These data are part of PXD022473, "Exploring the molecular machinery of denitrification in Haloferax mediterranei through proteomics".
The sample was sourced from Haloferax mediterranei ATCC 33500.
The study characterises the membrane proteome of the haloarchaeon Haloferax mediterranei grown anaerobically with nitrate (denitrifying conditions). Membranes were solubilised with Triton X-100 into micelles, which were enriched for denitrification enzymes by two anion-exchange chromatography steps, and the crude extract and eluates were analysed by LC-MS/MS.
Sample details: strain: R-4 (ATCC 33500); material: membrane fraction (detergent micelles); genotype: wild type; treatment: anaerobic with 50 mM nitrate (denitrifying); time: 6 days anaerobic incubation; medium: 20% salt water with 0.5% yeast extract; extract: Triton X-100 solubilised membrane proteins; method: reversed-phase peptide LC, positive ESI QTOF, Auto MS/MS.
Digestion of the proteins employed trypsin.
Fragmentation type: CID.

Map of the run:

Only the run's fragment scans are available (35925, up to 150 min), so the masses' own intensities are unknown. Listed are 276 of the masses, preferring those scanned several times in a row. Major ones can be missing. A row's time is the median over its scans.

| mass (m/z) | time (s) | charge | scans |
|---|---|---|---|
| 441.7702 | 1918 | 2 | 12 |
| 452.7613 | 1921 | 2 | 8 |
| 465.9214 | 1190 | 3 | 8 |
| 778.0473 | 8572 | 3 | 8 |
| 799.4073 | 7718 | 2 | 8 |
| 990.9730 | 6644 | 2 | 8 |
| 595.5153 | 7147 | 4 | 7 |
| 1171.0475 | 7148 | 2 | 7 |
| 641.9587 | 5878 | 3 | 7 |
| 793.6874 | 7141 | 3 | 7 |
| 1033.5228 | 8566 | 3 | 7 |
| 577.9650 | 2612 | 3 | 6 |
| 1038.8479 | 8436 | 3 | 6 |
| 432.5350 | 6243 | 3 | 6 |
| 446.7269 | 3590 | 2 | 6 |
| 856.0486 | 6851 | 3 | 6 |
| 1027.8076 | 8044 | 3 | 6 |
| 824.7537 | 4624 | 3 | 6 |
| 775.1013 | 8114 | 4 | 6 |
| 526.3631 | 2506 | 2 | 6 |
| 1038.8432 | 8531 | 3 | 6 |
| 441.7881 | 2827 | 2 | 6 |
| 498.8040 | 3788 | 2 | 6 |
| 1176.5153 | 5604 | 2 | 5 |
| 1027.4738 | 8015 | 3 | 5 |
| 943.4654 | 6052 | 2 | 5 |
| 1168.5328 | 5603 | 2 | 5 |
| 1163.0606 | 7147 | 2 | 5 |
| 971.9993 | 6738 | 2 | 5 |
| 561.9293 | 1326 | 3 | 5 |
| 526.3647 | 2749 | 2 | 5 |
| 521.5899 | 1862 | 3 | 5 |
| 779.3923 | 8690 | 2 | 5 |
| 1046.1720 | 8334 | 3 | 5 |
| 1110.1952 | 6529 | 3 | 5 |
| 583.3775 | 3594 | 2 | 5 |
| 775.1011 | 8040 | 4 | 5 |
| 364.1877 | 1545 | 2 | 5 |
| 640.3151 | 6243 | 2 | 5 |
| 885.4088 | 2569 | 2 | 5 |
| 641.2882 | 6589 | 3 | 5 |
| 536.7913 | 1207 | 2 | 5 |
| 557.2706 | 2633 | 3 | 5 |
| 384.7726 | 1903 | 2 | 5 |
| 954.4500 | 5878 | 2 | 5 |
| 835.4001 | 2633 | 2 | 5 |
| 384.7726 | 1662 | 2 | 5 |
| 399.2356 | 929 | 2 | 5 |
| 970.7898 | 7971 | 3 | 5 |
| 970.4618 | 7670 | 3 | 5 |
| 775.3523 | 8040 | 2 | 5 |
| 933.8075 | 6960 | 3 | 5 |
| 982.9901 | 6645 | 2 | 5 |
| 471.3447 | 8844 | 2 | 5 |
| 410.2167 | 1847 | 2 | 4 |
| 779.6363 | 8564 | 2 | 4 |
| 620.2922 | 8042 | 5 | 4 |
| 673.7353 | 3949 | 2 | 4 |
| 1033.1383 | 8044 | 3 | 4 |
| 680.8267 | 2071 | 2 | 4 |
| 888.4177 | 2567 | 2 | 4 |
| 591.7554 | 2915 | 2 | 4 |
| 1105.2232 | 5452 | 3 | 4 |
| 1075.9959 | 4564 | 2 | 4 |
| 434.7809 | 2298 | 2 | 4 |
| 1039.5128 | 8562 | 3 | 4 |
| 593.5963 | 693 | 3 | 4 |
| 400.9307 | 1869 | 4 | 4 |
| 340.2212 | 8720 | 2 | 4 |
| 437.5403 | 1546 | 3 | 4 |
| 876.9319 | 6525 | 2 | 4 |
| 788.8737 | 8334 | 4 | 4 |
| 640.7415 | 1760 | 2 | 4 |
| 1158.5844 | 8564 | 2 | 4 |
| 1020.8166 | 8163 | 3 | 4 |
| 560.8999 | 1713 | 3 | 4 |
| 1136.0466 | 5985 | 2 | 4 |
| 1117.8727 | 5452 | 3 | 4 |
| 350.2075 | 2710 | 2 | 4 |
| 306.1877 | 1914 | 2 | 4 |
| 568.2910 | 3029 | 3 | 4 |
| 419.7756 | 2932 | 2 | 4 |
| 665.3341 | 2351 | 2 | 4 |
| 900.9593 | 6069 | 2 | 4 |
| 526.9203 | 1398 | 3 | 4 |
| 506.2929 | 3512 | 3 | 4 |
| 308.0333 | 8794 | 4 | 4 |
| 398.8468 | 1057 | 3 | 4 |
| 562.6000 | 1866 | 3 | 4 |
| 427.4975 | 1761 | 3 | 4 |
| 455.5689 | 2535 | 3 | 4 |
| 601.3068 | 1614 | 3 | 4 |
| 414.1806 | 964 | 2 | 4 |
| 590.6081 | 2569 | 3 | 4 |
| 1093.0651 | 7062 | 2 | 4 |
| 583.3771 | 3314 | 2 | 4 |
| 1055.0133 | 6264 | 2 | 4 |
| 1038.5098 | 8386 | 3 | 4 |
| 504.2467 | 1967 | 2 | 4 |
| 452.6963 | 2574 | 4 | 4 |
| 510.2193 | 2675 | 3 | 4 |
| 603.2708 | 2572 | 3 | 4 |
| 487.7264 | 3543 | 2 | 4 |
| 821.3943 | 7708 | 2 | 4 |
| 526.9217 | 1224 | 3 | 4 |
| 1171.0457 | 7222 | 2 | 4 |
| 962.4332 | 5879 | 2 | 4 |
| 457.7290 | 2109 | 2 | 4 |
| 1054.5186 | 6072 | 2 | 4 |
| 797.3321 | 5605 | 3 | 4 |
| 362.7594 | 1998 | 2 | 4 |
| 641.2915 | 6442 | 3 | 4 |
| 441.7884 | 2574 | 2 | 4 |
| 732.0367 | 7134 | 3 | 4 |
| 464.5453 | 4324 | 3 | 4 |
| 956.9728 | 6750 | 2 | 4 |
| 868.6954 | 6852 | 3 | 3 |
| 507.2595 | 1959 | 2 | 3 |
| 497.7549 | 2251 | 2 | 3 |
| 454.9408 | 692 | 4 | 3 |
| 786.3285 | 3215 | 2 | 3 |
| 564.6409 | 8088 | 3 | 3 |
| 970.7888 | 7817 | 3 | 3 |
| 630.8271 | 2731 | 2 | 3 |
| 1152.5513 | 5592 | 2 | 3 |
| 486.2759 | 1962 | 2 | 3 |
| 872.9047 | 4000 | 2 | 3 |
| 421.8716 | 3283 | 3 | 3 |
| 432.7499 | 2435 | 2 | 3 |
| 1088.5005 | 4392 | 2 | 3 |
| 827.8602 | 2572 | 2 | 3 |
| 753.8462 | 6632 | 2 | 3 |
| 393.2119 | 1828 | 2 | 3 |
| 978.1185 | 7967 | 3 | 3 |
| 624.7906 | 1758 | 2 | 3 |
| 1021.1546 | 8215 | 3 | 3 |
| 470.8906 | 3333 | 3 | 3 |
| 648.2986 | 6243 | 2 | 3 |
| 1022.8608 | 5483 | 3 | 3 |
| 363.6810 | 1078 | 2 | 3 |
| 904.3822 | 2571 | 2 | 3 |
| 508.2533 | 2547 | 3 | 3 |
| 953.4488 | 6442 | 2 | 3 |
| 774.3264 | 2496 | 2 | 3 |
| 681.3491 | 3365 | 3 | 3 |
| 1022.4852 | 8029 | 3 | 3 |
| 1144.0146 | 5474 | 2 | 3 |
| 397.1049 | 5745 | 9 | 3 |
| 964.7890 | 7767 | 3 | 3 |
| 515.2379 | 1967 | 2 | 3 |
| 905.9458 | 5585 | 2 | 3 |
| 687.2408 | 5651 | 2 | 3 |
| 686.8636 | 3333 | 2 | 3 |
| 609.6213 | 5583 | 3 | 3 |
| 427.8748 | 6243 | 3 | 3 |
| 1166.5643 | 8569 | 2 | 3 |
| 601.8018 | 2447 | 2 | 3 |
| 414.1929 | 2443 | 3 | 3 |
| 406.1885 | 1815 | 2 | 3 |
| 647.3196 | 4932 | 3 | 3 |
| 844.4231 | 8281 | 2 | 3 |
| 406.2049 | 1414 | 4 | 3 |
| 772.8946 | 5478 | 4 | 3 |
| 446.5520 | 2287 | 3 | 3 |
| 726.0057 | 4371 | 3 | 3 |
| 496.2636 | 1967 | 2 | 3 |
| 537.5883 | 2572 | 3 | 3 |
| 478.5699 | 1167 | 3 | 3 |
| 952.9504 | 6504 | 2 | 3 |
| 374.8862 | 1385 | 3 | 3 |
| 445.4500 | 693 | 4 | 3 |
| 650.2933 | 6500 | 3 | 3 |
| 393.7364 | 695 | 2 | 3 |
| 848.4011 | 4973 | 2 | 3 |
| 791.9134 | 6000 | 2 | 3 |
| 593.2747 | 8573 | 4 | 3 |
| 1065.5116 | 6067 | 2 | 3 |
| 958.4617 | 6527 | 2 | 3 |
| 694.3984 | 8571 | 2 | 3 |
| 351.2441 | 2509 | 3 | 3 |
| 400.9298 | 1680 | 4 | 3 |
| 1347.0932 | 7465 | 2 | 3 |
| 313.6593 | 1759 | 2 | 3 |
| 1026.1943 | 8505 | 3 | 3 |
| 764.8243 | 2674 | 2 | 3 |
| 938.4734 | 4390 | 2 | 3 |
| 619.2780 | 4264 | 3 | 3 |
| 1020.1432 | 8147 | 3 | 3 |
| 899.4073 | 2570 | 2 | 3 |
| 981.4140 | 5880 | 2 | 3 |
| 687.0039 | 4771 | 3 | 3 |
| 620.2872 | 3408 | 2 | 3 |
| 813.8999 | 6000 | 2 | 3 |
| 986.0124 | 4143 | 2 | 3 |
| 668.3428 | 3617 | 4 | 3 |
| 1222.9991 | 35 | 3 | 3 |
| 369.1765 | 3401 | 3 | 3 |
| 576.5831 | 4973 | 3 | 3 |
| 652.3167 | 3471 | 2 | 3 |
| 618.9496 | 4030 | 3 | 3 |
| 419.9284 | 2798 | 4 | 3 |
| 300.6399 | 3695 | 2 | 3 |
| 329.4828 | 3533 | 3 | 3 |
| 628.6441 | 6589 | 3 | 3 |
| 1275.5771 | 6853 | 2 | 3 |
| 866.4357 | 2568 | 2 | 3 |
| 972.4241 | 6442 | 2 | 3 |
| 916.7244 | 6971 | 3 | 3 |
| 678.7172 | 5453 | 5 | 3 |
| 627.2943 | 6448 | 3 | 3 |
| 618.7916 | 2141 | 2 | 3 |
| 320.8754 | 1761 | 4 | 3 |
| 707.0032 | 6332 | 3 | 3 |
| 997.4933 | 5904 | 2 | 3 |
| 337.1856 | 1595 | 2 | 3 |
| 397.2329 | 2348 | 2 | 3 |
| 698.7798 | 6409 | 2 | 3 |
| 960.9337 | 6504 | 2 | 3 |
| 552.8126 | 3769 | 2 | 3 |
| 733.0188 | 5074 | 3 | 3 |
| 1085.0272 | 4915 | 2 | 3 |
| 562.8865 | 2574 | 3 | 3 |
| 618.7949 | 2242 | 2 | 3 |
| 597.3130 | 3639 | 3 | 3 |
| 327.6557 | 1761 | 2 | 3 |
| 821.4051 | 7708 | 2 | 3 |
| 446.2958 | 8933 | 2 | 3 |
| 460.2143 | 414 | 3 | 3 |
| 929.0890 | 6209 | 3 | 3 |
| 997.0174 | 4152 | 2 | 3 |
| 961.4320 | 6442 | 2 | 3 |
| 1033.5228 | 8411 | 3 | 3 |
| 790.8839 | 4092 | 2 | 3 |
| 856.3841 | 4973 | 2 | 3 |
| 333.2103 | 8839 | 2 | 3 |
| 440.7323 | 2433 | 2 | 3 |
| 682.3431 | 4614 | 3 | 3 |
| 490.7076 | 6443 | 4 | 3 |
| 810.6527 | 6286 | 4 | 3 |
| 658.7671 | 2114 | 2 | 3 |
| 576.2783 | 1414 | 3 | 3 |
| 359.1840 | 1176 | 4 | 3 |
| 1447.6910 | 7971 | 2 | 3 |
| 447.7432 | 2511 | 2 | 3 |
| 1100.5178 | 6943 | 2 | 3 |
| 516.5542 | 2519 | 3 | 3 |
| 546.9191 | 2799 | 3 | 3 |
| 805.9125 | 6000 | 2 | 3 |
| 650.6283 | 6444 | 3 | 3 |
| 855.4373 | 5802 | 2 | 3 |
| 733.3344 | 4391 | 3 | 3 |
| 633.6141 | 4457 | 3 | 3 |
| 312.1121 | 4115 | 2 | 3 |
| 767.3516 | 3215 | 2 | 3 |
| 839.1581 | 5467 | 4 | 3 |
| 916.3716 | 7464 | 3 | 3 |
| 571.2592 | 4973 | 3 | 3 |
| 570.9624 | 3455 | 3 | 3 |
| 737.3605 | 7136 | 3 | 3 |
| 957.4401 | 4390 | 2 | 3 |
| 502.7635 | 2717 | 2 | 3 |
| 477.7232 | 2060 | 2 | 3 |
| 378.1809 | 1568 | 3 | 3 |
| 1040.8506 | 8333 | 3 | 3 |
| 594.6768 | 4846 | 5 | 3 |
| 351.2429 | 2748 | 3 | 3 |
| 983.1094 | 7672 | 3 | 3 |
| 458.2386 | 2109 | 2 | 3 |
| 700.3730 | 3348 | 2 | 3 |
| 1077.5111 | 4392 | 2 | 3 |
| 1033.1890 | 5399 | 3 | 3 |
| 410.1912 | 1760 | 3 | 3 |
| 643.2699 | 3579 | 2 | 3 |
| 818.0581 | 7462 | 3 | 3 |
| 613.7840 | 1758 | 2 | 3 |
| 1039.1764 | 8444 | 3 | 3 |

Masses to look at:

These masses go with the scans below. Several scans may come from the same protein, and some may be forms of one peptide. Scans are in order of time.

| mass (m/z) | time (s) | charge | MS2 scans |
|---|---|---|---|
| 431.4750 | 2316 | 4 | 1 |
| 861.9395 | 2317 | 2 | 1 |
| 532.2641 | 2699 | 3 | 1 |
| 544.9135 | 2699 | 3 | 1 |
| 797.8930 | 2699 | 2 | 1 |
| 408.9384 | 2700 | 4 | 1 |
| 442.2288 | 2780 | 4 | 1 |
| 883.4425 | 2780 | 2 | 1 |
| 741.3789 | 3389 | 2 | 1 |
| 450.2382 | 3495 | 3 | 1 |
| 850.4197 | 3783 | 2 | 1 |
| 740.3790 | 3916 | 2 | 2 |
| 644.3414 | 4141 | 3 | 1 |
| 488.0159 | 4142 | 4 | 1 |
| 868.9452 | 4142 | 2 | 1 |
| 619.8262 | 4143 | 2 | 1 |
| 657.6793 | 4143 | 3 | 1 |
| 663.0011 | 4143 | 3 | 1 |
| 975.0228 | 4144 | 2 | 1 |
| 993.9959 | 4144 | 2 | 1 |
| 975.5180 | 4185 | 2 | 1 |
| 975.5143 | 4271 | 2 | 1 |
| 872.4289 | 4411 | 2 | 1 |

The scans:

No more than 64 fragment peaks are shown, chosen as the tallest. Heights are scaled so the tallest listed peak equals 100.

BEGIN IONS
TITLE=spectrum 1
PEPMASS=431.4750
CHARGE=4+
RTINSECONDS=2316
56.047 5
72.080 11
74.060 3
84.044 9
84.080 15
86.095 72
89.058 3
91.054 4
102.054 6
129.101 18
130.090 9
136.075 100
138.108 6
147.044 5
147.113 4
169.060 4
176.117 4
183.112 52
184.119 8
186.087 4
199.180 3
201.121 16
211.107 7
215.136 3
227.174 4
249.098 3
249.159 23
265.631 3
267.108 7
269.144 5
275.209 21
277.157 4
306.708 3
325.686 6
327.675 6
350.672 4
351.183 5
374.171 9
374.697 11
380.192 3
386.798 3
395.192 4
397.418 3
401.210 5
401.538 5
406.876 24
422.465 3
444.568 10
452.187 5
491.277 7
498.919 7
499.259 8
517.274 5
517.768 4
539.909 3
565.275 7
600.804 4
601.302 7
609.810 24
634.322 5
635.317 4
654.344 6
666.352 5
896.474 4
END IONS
Labelled peaks: y1 (147.113) | y1++ (74.060) | y2 (275.209) | y2++ (138.108) | y4 (491.277) | y5 (654.344) | y5++ (327.675) | y7 (896.474) | y8++ (517.274) | y10++ (609.810) | y10+++ (406.876) | y11++ (666.352) | y11+++ (444.568) | y12+++ (498.919) | y1-H2O (129.101) | y10-H2O++ (600.804) | y10-NH3++ (601.302) | b2-H2O (211.107) | b3-H2O (374.171) | a1 (102.054) | a2 (201.121) | int. GQ (186.087) | int. HE-H2O (249.098) | int. YI-CO (249.159) | int. HE (267.108) | int. YI (277.157) | int. HEL (380.192) | int. GQHE (452.187) | imm V (72.080) | imm E-H2O (84.044) | imm K-NH3 (84.080) | imm L/I (86.095) | imm Y (136.075)
Assignment: EVYIGQHELYTDKK
Assignment confidence: secure

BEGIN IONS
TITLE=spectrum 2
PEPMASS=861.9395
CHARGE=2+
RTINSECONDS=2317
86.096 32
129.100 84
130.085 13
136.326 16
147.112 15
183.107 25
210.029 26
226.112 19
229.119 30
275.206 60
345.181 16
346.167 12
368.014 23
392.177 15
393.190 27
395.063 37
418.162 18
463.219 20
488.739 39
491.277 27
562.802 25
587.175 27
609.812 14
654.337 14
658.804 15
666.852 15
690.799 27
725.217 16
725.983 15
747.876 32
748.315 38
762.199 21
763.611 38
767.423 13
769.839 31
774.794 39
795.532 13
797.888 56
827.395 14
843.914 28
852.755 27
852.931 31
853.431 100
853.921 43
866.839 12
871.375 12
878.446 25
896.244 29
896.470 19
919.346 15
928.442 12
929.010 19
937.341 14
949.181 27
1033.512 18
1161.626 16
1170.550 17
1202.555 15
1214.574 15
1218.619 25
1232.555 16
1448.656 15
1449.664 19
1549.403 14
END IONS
The same neutral mass as scan 1, at another charge and at about the same time. Recurring here: scan 1's y1, y2, y4, y5, y7 and y10++.
Labelled peaks: y1 (147.112) | y2 (275.206) | y4 (491.277) | y5 (654.337) | y6 (767.423) | y7 (896.470) | y8 (1033.512) | y10 (1218.619) | y10++ (609.812) | y12++ (747.876) | b2 (229.119) | b3 (392.177) | b7 (827.395) | b12 (1448.656) | y1-H2O (129.100) | y1-NH3 (130.085) | y7-H2O (878.446) | b10-H2O (1214.574) | b11-NH3++ (658.804) | prec-H2O++ (852.931) | prec-NH3++ (853.431) | imm L/I (86.096) | b12 isotope (1449.664)
Assignment: EVYIGQHELYTDKK
Assignment confidence: secure

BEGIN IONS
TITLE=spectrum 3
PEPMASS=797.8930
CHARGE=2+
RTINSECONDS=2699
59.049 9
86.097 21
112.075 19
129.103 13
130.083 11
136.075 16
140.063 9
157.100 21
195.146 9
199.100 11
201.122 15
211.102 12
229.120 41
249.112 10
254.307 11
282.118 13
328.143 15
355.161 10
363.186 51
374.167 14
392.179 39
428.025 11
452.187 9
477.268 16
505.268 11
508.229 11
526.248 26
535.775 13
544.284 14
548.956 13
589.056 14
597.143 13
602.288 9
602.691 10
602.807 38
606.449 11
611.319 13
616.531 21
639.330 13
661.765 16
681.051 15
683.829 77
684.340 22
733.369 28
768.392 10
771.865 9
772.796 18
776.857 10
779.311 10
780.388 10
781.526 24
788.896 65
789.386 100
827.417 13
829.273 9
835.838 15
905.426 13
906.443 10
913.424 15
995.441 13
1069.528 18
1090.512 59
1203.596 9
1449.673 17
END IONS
Relative to scan 2, this peptide measures about 128.09 Da lighter. Recurring here: scan 2's b2 and b3. Shifted by that mass: that scan's y4 to 363.186 (y3 here), y5 to 526.248 (y4 here), y6 to 639.330 (y5 here), y7 to 768.392 (y6 here), y8 to 905.426 (y7 here).
Labelled peaks: y3 (363.186) | y4 (526.248) | y5 (639.330) | y6 (768.392) | y7 (905.426) | y9 (1090.512) | y10 (1203.596) | y11++ (683.829) | y12++ (733.369) | b2 (229.120) | b3 (392.179) | b4 (505.268) | b7 (827.417) | b9 (1069.528) | y1-H2O (129.103) | b3-H2O (374.167) | b5-H2O (544.284) | a2 (201.122) | a4 (477.268) | prec-H2O++ (788.896) | prec-NH3++ (789.386) | int. GQHE (452.187) | imm L/I (86.097) | imm Y (136.075)
Assignment: EVYIGQHELYTDK
Assignment confidence: secure

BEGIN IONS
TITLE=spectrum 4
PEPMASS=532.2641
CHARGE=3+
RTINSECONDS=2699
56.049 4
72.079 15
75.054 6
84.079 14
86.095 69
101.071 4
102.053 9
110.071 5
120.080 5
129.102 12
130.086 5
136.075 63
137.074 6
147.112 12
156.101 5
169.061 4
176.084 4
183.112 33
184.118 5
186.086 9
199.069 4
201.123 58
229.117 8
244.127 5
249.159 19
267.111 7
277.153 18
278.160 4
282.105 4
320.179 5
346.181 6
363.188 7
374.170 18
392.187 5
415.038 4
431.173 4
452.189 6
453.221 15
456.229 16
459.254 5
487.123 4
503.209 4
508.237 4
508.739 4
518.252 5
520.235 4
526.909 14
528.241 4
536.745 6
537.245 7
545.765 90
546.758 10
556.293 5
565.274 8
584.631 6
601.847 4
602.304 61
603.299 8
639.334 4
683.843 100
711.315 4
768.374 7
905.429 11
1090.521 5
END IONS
Same neutral mass as scan 3, in a different charge state and at about the same time. Recurring here: that scan's b2, b3, y3, y5, y6, y7, y9 and y11++.
Labelled peaks: y1 (147.112) | y3 (363.188) | y5 (639.334) | y6 (768.374) | y7 (905.429) | y7++ (453.221) | y9 (1090.521) | y9++ (545.765) | y10++ (602.304) | y11++ (683.843) | y11+++ (456.229) | b2 (229.117) | b3 (392.187) | y1-H2O (129.102) | y1-NH3 (130.086) | y2-H2O (244.127) | y4-H2O (508.237) | y8-NH3++ (508.739) | y9-NH3++ (537.245) | b3-H2O (374.170) | a2 (201.123) | int. GQ (186.086) | int. YI-CO (249.159) | int. HE (267.111) | int. YI (277.153) | int. GQHE (452.189) | imm V (72.079) | imm K-NH3 (84.079) | imm L/I (86.095) | imm Q (101.071) | imm H (110.071) | imm Y (136.075)
Assignment: EVYIGQHELYTDK
Assignment confidence: secure

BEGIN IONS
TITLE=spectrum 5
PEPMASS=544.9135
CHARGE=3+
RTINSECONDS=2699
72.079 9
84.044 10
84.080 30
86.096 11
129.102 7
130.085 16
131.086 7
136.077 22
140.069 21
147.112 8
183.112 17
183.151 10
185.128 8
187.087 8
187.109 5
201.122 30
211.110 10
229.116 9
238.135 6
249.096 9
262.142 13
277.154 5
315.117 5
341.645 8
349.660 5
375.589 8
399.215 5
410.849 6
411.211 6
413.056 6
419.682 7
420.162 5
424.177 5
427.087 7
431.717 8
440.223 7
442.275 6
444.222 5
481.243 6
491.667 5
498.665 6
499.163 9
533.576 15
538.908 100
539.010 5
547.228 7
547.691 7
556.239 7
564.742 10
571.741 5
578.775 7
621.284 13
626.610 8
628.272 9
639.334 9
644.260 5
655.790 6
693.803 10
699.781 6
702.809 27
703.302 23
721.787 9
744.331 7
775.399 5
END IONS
Relative to scan 3, this peptide measures about 37.95 Da heavier. Recurring here: scan 3's b2 and y5. Shifted by that mass, divided by the ion's charge: scan 3's y11++ to 702.809.
Labelled peaks: y1 (147.112) | y2 (262.142) | y5 (639.334) | y9++ (564.742) | y10++ (621.284) | y11++ (702.809) | b2 (229.116) | y1-H2O (129.102) | y1-NH3 (130.085) | y11-H2O++ (693.803) | b2-H2O (211.110) | a2 (201.122) | prec-H2O+++ (538.908) | int. YI (277.154) | imm V (72.079) | imm E-H2O (84.044) | imm K-NH3 (84.080) | imm L/I (86.096) | imm Y (136.077)
Assignment: EVYIGQHELYTDK with a calcium ion in place of two protons (+37.947 Da) (unlocalised)
Assignment confidence: probable

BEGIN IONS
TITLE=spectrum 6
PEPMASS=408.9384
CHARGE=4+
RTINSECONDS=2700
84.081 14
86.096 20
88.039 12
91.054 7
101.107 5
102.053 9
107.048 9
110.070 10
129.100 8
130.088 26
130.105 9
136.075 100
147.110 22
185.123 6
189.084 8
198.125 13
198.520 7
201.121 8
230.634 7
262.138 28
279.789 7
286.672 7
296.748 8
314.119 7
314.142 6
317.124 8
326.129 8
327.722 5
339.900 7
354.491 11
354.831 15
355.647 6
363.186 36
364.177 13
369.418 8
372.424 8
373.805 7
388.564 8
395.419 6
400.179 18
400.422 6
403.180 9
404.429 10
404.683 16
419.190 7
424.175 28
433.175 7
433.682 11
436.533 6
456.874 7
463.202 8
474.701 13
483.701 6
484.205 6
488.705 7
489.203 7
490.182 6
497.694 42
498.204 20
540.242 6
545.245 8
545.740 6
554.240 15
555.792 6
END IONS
Labelled peaks: no ion series assigned
Assignment: unassigned

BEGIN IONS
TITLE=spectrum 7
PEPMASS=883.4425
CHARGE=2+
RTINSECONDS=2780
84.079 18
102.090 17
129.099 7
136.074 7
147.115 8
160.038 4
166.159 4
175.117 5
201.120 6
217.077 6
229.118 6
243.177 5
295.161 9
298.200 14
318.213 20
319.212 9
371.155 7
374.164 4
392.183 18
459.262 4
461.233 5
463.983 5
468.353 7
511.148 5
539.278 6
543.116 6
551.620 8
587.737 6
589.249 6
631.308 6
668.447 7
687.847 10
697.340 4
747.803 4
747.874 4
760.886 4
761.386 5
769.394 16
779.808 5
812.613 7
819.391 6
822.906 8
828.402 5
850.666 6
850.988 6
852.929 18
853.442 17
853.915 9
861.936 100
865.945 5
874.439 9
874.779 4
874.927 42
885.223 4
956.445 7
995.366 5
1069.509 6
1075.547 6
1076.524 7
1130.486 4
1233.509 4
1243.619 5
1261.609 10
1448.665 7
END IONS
Compared with scan 1, this peptide measures about 43.00 Da heavier. Recurring here: that scan's y1. Moved by the same mass, divided by the ion's charge: that scan's y2 to 318.213, y5 to 697.340, y10++ to 631.308, y11++ to 687.847.
Labelled peaks: y1 (147.115) | y2 (318.213) | y5 (697.340) | y8 (1076.524) | y10 (1261.609) | y10++ (631.308) | y11++ (687.847) | y12++ (769.394) | b2 (229.118) | b3 (392.183) | b8 (956.445) | b12 (1448.665) | y7-H2O++ (461.233) | y10-H2O (1243.619) | y12-NH3++ (760.886) | a2 (201.120) | prec-H2O++ (874.439) | prec-NH3++ (874.927) | imm Y (136.074) | y12-NH3++ isotope (761.386)
Assignment: EVYIGQHELYTDK(carb)K
Assignment confidence: probable

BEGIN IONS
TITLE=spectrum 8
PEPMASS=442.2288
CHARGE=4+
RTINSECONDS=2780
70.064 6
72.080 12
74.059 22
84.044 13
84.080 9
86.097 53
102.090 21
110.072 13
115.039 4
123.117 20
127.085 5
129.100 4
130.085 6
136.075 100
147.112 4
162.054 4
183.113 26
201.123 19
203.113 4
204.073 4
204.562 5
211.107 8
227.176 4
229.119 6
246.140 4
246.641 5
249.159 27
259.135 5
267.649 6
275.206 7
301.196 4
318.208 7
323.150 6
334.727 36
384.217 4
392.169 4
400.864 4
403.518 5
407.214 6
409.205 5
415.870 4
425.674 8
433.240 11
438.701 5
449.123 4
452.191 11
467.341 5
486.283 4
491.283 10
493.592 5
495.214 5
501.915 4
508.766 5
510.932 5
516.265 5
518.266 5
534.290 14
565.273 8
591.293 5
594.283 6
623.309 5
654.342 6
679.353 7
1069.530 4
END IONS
Labelled peaks: y1 (147.112) | y1++ (74.059) | y2 (318.208) | y3 (433.240) | y4 (534.290) | y4++ (267.649) | b2 (229.119) | b9 (1069.530) | y1-H2O (129.100) | y1-NH3 (130.085) | y4-NH3++ (259.135) | y5-H2O (679.353) | y9-NH3++ (594.283) | b2-H2O (211.107) | a2 (201.123) | int. GQHE (452.191) | imm V (72.080) | imm E-H2O (84.044) | imm K-NH3 (84.080) | imm L/I (86.097) | imm H (110.072) | imm Y (136.075)
Assignment: EVYIGQHELYTDK(carb)K
Assignment confidence: outside chance

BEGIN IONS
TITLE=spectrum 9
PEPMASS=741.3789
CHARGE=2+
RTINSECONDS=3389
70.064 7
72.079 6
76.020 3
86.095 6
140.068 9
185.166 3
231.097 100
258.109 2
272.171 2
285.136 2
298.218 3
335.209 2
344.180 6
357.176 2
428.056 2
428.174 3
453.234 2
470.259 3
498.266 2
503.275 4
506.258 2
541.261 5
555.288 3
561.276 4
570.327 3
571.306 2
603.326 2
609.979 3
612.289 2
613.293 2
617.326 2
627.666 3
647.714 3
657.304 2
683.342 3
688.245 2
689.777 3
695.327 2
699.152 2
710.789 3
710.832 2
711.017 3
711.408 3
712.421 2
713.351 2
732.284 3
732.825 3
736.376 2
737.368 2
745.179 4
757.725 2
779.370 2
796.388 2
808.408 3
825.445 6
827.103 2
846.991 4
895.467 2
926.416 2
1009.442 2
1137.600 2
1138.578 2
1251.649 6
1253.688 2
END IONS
Labelled peaks: y2 (231.097) | y3 (344.180) | y6 (657.304) | b4 (470.259) | b7 (711.408) | b8 (825.445) | b11 (1138.578) | b12 (1251.649) | b4-NH3 (453.234) | b8-NH3 (808.408) | a2 (185.166) | int. EQ (258.109) | int. VEQ (357.176) | int. NPTD (428.174) | imm P (70.064) | imm V (72.079) | imm L/I (86.095)
Assignment: IVEQVAANPTDIPD
Assignment confidence: uncertain

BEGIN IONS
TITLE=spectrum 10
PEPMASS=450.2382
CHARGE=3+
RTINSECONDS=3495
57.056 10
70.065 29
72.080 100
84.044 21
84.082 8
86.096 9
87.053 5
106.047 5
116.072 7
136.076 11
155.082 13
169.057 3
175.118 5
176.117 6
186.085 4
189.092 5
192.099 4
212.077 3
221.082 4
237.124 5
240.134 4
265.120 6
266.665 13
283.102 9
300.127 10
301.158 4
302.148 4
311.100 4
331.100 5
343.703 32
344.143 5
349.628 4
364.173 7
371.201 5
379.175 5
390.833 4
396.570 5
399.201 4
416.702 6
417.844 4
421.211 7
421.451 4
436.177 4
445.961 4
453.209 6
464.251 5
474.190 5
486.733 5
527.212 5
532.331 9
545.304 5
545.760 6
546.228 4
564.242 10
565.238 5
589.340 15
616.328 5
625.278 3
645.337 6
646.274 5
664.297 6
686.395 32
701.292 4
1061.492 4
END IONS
Labelled peaks: y1 (175.118) | y4 (532.331) | y4++ (266.665) | y5 (589.340) | y6 (686.395) | y6++ (343.703) | b2 (265.120) | b4 (436.177) | b5 (564.242) | b10 (1061.492) | b5-H2O (546.228) | b6-NH3 (646.274) | a2 (237.124) | int. PG (155.082) | int. GQ (186.085) | int. NGQ (300.127) | int. GPF (302.148) | int. PGPF (399.201) | imm P (70.065) | imm V (72.080) | imm Q-NH3 (84.044) | imm L/I (86.096) | imm N (87.053) | imm Y (136.076)
Assignment: TYNGQVPGPFIR
Assignment confidence: secure

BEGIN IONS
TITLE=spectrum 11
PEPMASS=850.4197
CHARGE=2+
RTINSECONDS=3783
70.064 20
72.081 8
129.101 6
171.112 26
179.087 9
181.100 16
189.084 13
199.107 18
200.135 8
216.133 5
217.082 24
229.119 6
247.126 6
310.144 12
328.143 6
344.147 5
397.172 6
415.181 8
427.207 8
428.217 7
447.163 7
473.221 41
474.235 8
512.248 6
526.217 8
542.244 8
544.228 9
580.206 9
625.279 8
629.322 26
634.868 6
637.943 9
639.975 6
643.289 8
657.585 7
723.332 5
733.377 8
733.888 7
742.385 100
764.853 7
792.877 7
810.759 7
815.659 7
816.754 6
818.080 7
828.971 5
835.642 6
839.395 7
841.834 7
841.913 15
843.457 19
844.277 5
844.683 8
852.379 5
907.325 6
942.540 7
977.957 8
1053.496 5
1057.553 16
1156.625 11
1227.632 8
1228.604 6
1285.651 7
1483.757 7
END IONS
Labelled peaks: y2 (247.126) | y4 (473.221) | y5 (629.322) | y7 (843.457) | y8 (942.540) | y9 (1057.553) | y10 (1156.625) | y11 (1285.651) | y13 (1483.757) | y13++ (742.385) | b2 (217.082) | b4 (415.181) | b5 (544.228) | b6 (643.289) | b11 (1227.632) | y2-H2O (229.119) | y13-H2O++ (733.377) | b4-H2O (397.172) | b5-H2O (526.217) | b6-H2O (625.279) | b10-H2O (1053.496) | a2 (189.084) | prec-NH3++ (841.913) | int. PT-CO (171.112) | int. PT (199.107) | int. EVD (344.147) | int. RPEE (512.248) | int. PTEVD (542.244) | imm P (70.064) | imm V (72.081)
Assignment: SEPTEVDVTLRPEEV
Assignment confidence: secure

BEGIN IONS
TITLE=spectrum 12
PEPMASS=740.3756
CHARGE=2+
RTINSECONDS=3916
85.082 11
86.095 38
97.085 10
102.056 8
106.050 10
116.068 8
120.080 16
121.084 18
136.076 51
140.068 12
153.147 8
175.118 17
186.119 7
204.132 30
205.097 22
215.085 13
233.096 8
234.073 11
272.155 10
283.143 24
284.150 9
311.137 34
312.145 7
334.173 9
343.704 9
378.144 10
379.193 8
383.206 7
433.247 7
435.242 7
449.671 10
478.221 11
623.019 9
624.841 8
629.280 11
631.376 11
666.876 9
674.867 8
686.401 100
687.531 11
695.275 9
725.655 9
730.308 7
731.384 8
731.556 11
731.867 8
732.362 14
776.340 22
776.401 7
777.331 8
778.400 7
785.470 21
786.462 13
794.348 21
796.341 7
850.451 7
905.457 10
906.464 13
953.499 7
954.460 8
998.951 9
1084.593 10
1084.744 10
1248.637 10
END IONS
Relative to scan 10, the neutral mass is about 131.04 Da heavier. The peaks in common include that scan's y1, y6 and y6++.
Labelled peaks: y1 (175.118) | y6 (686.401) | y6++ (343.704) | y7 (785.470) | y10 (1084.593) | b2 (233.096) | b7 (794.348) | b2-H2O (215.085) | b7-H2O (776.340) | b7-NH3 (777.331) | prec-NH3++ (731.867) | imm L/I (86.095) | imm F (120.080) | imm Y (136.076) | prec-NH3++ isotope (732.362)
Assignment: MTYNGQVPGPFIR
Assignment confidence: secure

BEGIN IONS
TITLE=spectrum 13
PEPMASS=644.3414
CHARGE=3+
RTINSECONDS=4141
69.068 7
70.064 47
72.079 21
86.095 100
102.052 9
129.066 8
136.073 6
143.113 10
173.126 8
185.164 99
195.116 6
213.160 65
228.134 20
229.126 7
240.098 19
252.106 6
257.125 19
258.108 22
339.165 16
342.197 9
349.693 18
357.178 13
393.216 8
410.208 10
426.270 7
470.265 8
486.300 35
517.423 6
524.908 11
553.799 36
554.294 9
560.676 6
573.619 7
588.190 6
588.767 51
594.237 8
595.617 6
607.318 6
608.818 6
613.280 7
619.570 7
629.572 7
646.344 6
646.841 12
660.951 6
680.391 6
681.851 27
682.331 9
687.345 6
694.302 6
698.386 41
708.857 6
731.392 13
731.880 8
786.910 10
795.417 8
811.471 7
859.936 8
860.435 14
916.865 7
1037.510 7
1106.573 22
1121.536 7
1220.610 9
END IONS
Labelled peaks: y4 (486.300) | y6 (698.386) | y6++ (349.693) | y7 (811.471) | y10 (1106.573) | y10++ (553.799) | y11 (1220.610) | y12++ (646.344) | y13++ (681.851) | y14++ (731.392) | y15++ (795.417) | y16++ (859.936) | b2 (213.160) | b3 (342.197) | b4 (470.265) | y15-NH3++ (786.910) | a2 (185.164) | int. QV (228.134) | int. EQ-H2O (240.098) | int. AAN (257.125) | int. EQ (258.108) | int. VEQ-H2O (339.165) | int. VEQ (357.178) | imm P (70.064) | imm V (72.079) | imm L/I (86.095) | y16++ isotope (860.435)
Assignment: IVEQVAANPT(-h2o)DIPDPITR
Assignment confidence: favoured
Lower-ranked matches: IVEQVAANPTD(-h2o)IPDPITR (outside chance)

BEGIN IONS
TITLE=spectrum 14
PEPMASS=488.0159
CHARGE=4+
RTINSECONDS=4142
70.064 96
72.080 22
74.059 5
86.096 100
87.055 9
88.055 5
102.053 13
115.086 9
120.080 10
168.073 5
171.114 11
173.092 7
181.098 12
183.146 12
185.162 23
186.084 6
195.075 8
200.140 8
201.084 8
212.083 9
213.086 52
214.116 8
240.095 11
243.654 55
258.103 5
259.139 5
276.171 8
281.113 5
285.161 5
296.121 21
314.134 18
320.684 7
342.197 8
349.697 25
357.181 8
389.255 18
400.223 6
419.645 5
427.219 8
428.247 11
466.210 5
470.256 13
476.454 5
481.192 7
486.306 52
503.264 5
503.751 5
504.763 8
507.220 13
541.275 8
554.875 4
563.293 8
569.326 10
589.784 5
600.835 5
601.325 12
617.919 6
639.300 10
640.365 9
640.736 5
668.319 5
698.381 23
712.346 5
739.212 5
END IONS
Labelled peaks: y2 (276.171) | y3 (389.255) | y4 (486.306) | y4++ (243.654) | y5 (601.325) | y6 (698.381) | y6++ (349.697) | b3 (342.197) | b4 (470.256) | b5 (569.326) | b6 (640.365) | y2-NH3 (259.139) | a2 (185.162) | int. VA (171.114) | int. PD (213.086) | int. PTD-H2O (296.121) | int. PTD (314.134) | int. PTDI (427.219) | int. PTDIPD (639.300) | imm P (70.064) | imm V (72.080) | imm T (74.059) | imm L/I (86.096) | imm N (87.055) | imm E (102.053)
Assignment: IVEQVAANPTDIPDPITR
Assignment confidence: secure

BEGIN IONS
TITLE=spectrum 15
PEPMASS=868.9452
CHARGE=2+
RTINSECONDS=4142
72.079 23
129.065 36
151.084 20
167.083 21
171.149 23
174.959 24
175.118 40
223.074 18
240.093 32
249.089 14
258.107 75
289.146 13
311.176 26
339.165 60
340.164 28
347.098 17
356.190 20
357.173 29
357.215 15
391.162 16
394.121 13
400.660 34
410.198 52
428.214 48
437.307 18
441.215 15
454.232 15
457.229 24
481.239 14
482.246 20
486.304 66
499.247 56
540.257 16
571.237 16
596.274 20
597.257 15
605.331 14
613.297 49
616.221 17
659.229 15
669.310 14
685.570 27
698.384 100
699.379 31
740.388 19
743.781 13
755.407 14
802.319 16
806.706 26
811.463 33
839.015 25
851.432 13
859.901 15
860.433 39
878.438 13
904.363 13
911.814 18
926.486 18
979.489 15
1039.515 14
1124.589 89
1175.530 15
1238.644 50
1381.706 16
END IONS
Relative to scan 14, this peptide measures about 212.16 Da lighter. The peaks in common include that scan's y4 and y6. Moved by the same mass: scan 14's b5 to 357.173 (b3 here), b6 to 428.214 (b4 here).
Labelled peaks: y1 (175.118) | y4 (486.304) | y6 (698.384) | y7 (811.463) | y8 (926.486) | y10 (1124.589) | y11 (1238.644) | y14++ (740.388) | b2 (258.107) | b3 (357.173) | b4 (428.214) | b5 (499.247) | b6 (613.297) | b10 (1039.515) | b3-H2O (339.165) | b4-H2O (410.198) | b5-H2O (481.239) | b6-NH3 (596.274) | prec-NH3++ (860.433) | int. VAAN (356.190) | imm V (72.079)
Assignment: EQVAANPTDIPDPITR
Assignment confidence: secure

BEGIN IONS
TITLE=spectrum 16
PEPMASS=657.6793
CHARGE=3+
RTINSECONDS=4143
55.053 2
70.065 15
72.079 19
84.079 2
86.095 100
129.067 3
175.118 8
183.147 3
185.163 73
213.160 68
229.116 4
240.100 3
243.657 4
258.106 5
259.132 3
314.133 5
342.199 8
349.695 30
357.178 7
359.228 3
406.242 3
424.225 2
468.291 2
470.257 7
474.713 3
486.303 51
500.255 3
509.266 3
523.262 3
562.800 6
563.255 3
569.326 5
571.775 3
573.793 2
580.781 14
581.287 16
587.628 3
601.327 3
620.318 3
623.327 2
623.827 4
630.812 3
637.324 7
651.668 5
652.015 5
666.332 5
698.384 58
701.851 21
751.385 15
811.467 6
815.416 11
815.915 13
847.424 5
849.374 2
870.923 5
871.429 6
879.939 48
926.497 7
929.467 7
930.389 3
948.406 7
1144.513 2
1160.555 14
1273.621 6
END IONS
Labelled peaks: no ion series assigned
Assignment: none found

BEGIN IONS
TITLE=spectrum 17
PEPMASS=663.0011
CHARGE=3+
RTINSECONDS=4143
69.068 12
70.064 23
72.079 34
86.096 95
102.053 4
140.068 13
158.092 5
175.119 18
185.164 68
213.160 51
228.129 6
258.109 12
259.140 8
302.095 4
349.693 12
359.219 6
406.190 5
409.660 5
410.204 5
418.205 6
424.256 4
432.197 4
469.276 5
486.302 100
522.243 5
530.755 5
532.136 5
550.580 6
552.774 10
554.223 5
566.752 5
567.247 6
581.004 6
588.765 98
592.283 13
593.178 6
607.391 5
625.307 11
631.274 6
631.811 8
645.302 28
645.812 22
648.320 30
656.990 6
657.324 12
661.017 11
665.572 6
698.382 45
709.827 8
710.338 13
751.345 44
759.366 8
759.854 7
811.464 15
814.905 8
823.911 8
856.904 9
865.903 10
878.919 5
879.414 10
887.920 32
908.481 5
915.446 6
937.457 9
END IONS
Labelled peaks: y1 (175.119) | y4 (486.302) | y6 (698.382) | y6++ (349.693) | y7 (811.464) | y13++ (709.827) | y14++ (759.366) | y16++ (887.920) | y16+++ (592.283) | y17++ (937.457) | y17+++ (625.307) | b2 (213.160) | y1-NH3 (158.092) | y2-NH3 (259.140) | y4-NH3 (469.276) | y16-H2O++ (878.919) | y16-NH3++ (879.414) | a2 (185.164) | prec-H2O+++ (656.990) | prec-NH3+++ (657.324) | int. EQ (258.109) | imm P (70.064) | imm V (72.079) | imm L/I (86.096)
Assignment: IVEQVAANPTDIPDPITR plus a calcium ion in place of two protons (+37.947 Da), site not determined
Assignment confidence: uncertain

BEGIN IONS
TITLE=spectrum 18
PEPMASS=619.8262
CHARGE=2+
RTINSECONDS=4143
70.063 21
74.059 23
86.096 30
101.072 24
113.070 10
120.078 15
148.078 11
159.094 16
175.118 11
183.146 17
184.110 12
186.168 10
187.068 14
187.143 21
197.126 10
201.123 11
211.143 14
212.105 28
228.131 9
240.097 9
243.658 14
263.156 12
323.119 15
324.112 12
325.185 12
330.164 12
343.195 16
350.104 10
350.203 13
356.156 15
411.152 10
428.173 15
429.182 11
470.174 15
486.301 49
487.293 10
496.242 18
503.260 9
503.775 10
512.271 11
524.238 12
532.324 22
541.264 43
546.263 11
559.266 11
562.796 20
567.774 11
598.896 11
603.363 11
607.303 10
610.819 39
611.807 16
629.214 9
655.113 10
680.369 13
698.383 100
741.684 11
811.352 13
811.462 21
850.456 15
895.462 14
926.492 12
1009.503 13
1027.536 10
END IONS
Against scan 15, the neutral mass is about 498.24 Da lighter. The peaks in common include scan 15's y1, y4, y6, y7 and y8. Moved by the same mass: scan 15's b10 to 541.264 (b5 here).
Labelled peaks: y1 (175.118) | y4 (486.301) | y6 (698.383) | y7 (811.462) | y8 (926.492) | y9 (1027.536) | y10++ (562.796) | b2 (212.105) | b4 (428.173) | b5 (541.264) | y6-H2O (680.369) | b4-NH3 (411.152) | b5-NH3 (524.238) | a2 (184.110) | prec-H2O++ (610.819) | int. IP (211.143) | int. TDI (330.164) | imm P (70.063) | imm T (74.059) | imm L/I (86.096)
Assignment: NPTDIPDPITR
Assignment confidence: secure

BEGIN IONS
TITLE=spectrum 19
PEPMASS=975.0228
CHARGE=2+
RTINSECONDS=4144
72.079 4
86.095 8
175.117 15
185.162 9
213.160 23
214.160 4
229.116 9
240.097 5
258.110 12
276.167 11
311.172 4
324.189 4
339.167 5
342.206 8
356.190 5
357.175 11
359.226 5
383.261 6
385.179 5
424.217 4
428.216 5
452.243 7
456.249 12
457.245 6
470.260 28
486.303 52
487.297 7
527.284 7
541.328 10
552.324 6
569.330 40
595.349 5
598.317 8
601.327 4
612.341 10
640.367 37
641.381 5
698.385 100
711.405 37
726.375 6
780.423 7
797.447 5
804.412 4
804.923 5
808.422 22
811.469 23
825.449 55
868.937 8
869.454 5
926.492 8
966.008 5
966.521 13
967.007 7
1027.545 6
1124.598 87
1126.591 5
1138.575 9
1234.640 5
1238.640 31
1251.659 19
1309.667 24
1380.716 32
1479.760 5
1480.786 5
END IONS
The same neutral mass as scan 14, in a different charge state and at about the same time. Recurring here: that scan's b3, b4, b5, b6, y2, y4, y5 and y6.
Labelled peaks: y1 (175.117) | y2 (276.167) | y4 (486.303) | y5 (601.327) | y6 (698.385) | y7 (811.469) | y8 (926.492) | y9 (1027.545) | y10 (1124.598) | y11 (1238.640) | y12 (1309.667) | y13 (1380.716) | y16++ (868.937) | b2 (213.160) | b3 (342.206) | b4 (470.260) | b5 (569.330) | b6 (640.367) | b7 (711.405) | b8 (825.449) | b11 (1138.575) | b12 (1251.659) | b3-H2O (324.189) | b8-NH3 (808.422) | b12-NH3 (1234.640) | a2 (185.162) | a8 (797.447) | prec-H2O++ (966.008) | prec-NH3++ (966.521) | int. VE (229.116) | int. EQ-H2O (240.097) | int. EQ (258.110) | int. VEQ-H2O (339.167) | int. VAAN (356.190) | int. VEQ (357.175) | int. EQVA (428.216) | int. VEQV (456.249) | imm V (72.079) | imm L/I (86.095)
Assignment: IVEQVAANPTDIPDPITR
Assignment confidence: secure

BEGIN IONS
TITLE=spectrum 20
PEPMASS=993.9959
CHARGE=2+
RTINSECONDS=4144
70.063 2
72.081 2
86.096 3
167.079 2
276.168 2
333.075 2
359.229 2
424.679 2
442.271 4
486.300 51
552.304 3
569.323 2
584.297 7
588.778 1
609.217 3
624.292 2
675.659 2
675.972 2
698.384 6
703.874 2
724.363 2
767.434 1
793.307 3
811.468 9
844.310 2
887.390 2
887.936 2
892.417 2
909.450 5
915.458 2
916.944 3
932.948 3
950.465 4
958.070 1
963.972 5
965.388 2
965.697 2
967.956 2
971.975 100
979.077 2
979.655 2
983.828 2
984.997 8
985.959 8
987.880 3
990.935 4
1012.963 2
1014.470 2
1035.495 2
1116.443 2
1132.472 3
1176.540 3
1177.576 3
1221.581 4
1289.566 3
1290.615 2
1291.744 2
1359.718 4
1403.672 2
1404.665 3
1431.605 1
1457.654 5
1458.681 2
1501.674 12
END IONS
Labelled peaks: no ion series assigned
Assignment: no confident match

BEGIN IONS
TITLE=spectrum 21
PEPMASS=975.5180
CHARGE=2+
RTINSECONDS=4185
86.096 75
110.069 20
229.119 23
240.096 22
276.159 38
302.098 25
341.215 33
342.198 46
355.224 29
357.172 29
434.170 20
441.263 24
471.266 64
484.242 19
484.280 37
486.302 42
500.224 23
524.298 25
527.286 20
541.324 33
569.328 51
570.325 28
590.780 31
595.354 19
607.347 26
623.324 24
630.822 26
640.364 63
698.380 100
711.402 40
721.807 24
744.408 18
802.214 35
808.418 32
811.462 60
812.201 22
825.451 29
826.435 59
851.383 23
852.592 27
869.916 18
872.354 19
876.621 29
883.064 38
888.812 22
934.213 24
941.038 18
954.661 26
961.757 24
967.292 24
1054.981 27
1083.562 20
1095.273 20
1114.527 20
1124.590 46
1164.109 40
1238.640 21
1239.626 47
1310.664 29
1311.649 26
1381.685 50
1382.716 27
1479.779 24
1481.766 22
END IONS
Compared with scan 14, the neutral mass is about 0.99 Da heavier. Recurring here: that scan's b3, b5, b6, y4 and y6.
Labelled peaks: y4 (486.302) | y6 (698.380) | y7 (811.462) | y10 (1124.590) | y11 (1239.626) | y12 (1310.664) | y13 (1381.685) | b3 (342.198) | b5 (569.328) | b6 (640.364) | b7 (711.402) | b8 (826.435) | b8-H2O (808.418) | imm L/I (86.096)
Assignment: IVEQVAAN(deam)PTDIPDPITR
Assignment confidence: probable

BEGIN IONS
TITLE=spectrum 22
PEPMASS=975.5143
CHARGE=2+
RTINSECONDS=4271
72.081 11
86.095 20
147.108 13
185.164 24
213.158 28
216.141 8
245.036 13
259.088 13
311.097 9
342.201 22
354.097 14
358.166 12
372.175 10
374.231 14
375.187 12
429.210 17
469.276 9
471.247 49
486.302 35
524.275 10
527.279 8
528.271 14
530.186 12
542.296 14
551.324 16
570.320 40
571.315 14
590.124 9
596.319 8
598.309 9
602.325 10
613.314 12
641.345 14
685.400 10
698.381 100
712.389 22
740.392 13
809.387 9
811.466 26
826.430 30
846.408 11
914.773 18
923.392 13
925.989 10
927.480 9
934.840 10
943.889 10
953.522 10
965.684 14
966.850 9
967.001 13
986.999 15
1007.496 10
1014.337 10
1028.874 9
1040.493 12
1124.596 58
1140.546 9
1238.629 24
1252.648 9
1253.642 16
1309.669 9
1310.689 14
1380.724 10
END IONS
Same precursor as scan 21. A modification may sit on another residue here, which would move the fragments between the two sites. Shared peaks include that scan's b3, b8, y4, y6, y7 and y10.
Labelled peaks: y4 (486.302) | y6 (698.381) | y7 (811.466) | y10 (1124.596) | y11 (1238.629) | y12 (1309.669) | y13 (1380.724) | y14++ (740.392) | b2 (213.158) | b3 (342.201) | b4 (471.247) | b5 (570.320) | b6 (641.345) | b7 (712.389) | b8 (826.430) | b12 (1252.648) | y4-NH3 (469.276) | b10-NH3 (1007.496) | a2 (185.164) | prec-NH3++ (967.001) | imm V (72.081) | imm L/I (86.095)
Assignment: IVEQ(deam)VAANPTDIPDPITR
Assignment confidence: secure

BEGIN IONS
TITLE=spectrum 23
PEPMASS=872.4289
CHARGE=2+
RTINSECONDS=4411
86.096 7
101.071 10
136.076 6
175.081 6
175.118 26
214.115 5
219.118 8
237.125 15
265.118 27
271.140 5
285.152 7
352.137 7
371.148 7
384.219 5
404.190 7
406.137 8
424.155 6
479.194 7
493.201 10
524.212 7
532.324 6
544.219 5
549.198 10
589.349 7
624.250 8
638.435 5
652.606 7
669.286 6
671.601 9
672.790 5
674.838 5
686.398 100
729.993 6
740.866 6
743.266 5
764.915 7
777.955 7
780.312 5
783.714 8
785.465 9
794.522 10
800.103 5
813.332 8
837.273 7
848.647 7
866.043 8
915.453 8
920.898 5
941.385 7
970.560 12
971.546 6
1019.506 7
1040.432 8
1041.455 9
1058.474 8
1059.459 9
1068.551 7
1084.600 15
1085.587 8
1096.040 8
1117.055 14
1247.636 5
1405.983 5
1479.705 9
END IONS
Against scan 12, the neutral mass is about 264.11 Da heavier. Shared peaks include that scan's y1, y6, y7 and y10. Moved by the same mass: that scan's b7 to 1058.474 (b9 here).
Labelled peaks: y1 (175.118) | y4 (532.324) | y5 (589.349) | y6 (686.398) | y7 (785.465) | y9 (970.560) | y10 (1084.600) | y11 (1247.636) | b2 (265.118) | b9 (1058.474) | b4-H2O (479.194) | b7-H2O (813.332) | b8-H2O (941.385) | b9-H2O (1040.432) | b9-NH3 (1041.455) | a2 (237.125) | imm L/I (86.096) | imm Q (101.071) | imm Y (136.076)
Assignment: TYMTYNGQVPGPFIR
Assignment confidence: secure

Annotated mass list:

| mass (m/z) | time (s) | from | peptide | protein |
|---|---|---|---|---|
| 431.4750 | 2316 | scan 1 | EVYIGQHELYTDKK | aniA |
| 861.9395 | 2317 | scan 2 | EVYIGQHELYTDKK | aniA |
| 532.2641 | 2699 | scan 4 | EVYIGQHELYTDK | aniA |
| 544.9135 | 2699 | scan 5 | EVYIGQHELYTDK + a calcium ion in place of two protons (+37.947 Da) (site open) | aniA |
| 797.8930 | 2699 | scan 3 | EVYIGQHELYTDK | aniA |
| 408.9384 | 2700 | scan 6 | no label | - |
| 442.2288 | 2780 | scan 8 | EVYIGQHELYTDK(carb)K (only a guess) | aniA, if the peptide is right |
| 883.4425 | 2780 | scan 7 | EVYIGQHELYTDK(carb)K | aniA |
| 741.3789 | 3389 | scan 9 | IVEQVAANPTDIPD (uncertain) | aniA, if the peptide is right |
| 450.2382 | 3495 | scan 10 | TYNGQVPGPFIR | aniA |
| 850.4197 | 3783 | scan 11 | SEPTEVDVTLRPEEV | aniA |
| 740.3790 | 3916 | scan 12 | MTYNGQVPGPFIR | aniA |
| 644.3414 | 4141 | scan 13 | IVEQVAANPT(-h2o)DIPDPITR (site uncertain) | aniA |
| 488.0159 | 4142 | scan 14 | IVEQVAANPTDIPDPITR | aniA |
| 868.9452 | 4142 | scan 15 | EQVAANPTDIPDPITR | aniA |
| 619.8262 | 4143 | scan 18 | NPTDIPDPITR | aniA |
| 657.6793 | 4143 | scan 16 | no label | - |
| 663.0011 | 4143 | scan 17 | IVEQVAANPTDIPDPITR plus a calcium ion in place of two protons (+37.947 Da), site not determined (only a guess) | aniA, if the peptide is right |
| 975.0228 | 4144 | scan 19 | IVEQVAANPTDIPDPITR | aniA |
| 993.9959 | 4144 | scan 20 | no label | - |
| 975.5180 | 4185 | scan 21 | IVEQVAAN(deam)PTDIPDPITR | aniA |
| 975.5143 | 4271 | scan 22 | IVEQ(deam)VAANPTDIPDPITR | aniA |
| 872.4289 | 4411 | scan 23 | TYMTYNGQVPGPFIR | aniA |

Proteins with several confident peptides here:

- Scans 1, 2, 3, 4, 5, 7, 10, 11, 12, 13, 14, 15, 18, 19, 21, 22 and 23: 9 peptides of Copper-containing nitrite reductase (aniA, I3R6L2). These scans cover residues 51-83, 94-108 and 201-214 of its 359 residues. Scans 8, 9 and 17 may belong here too.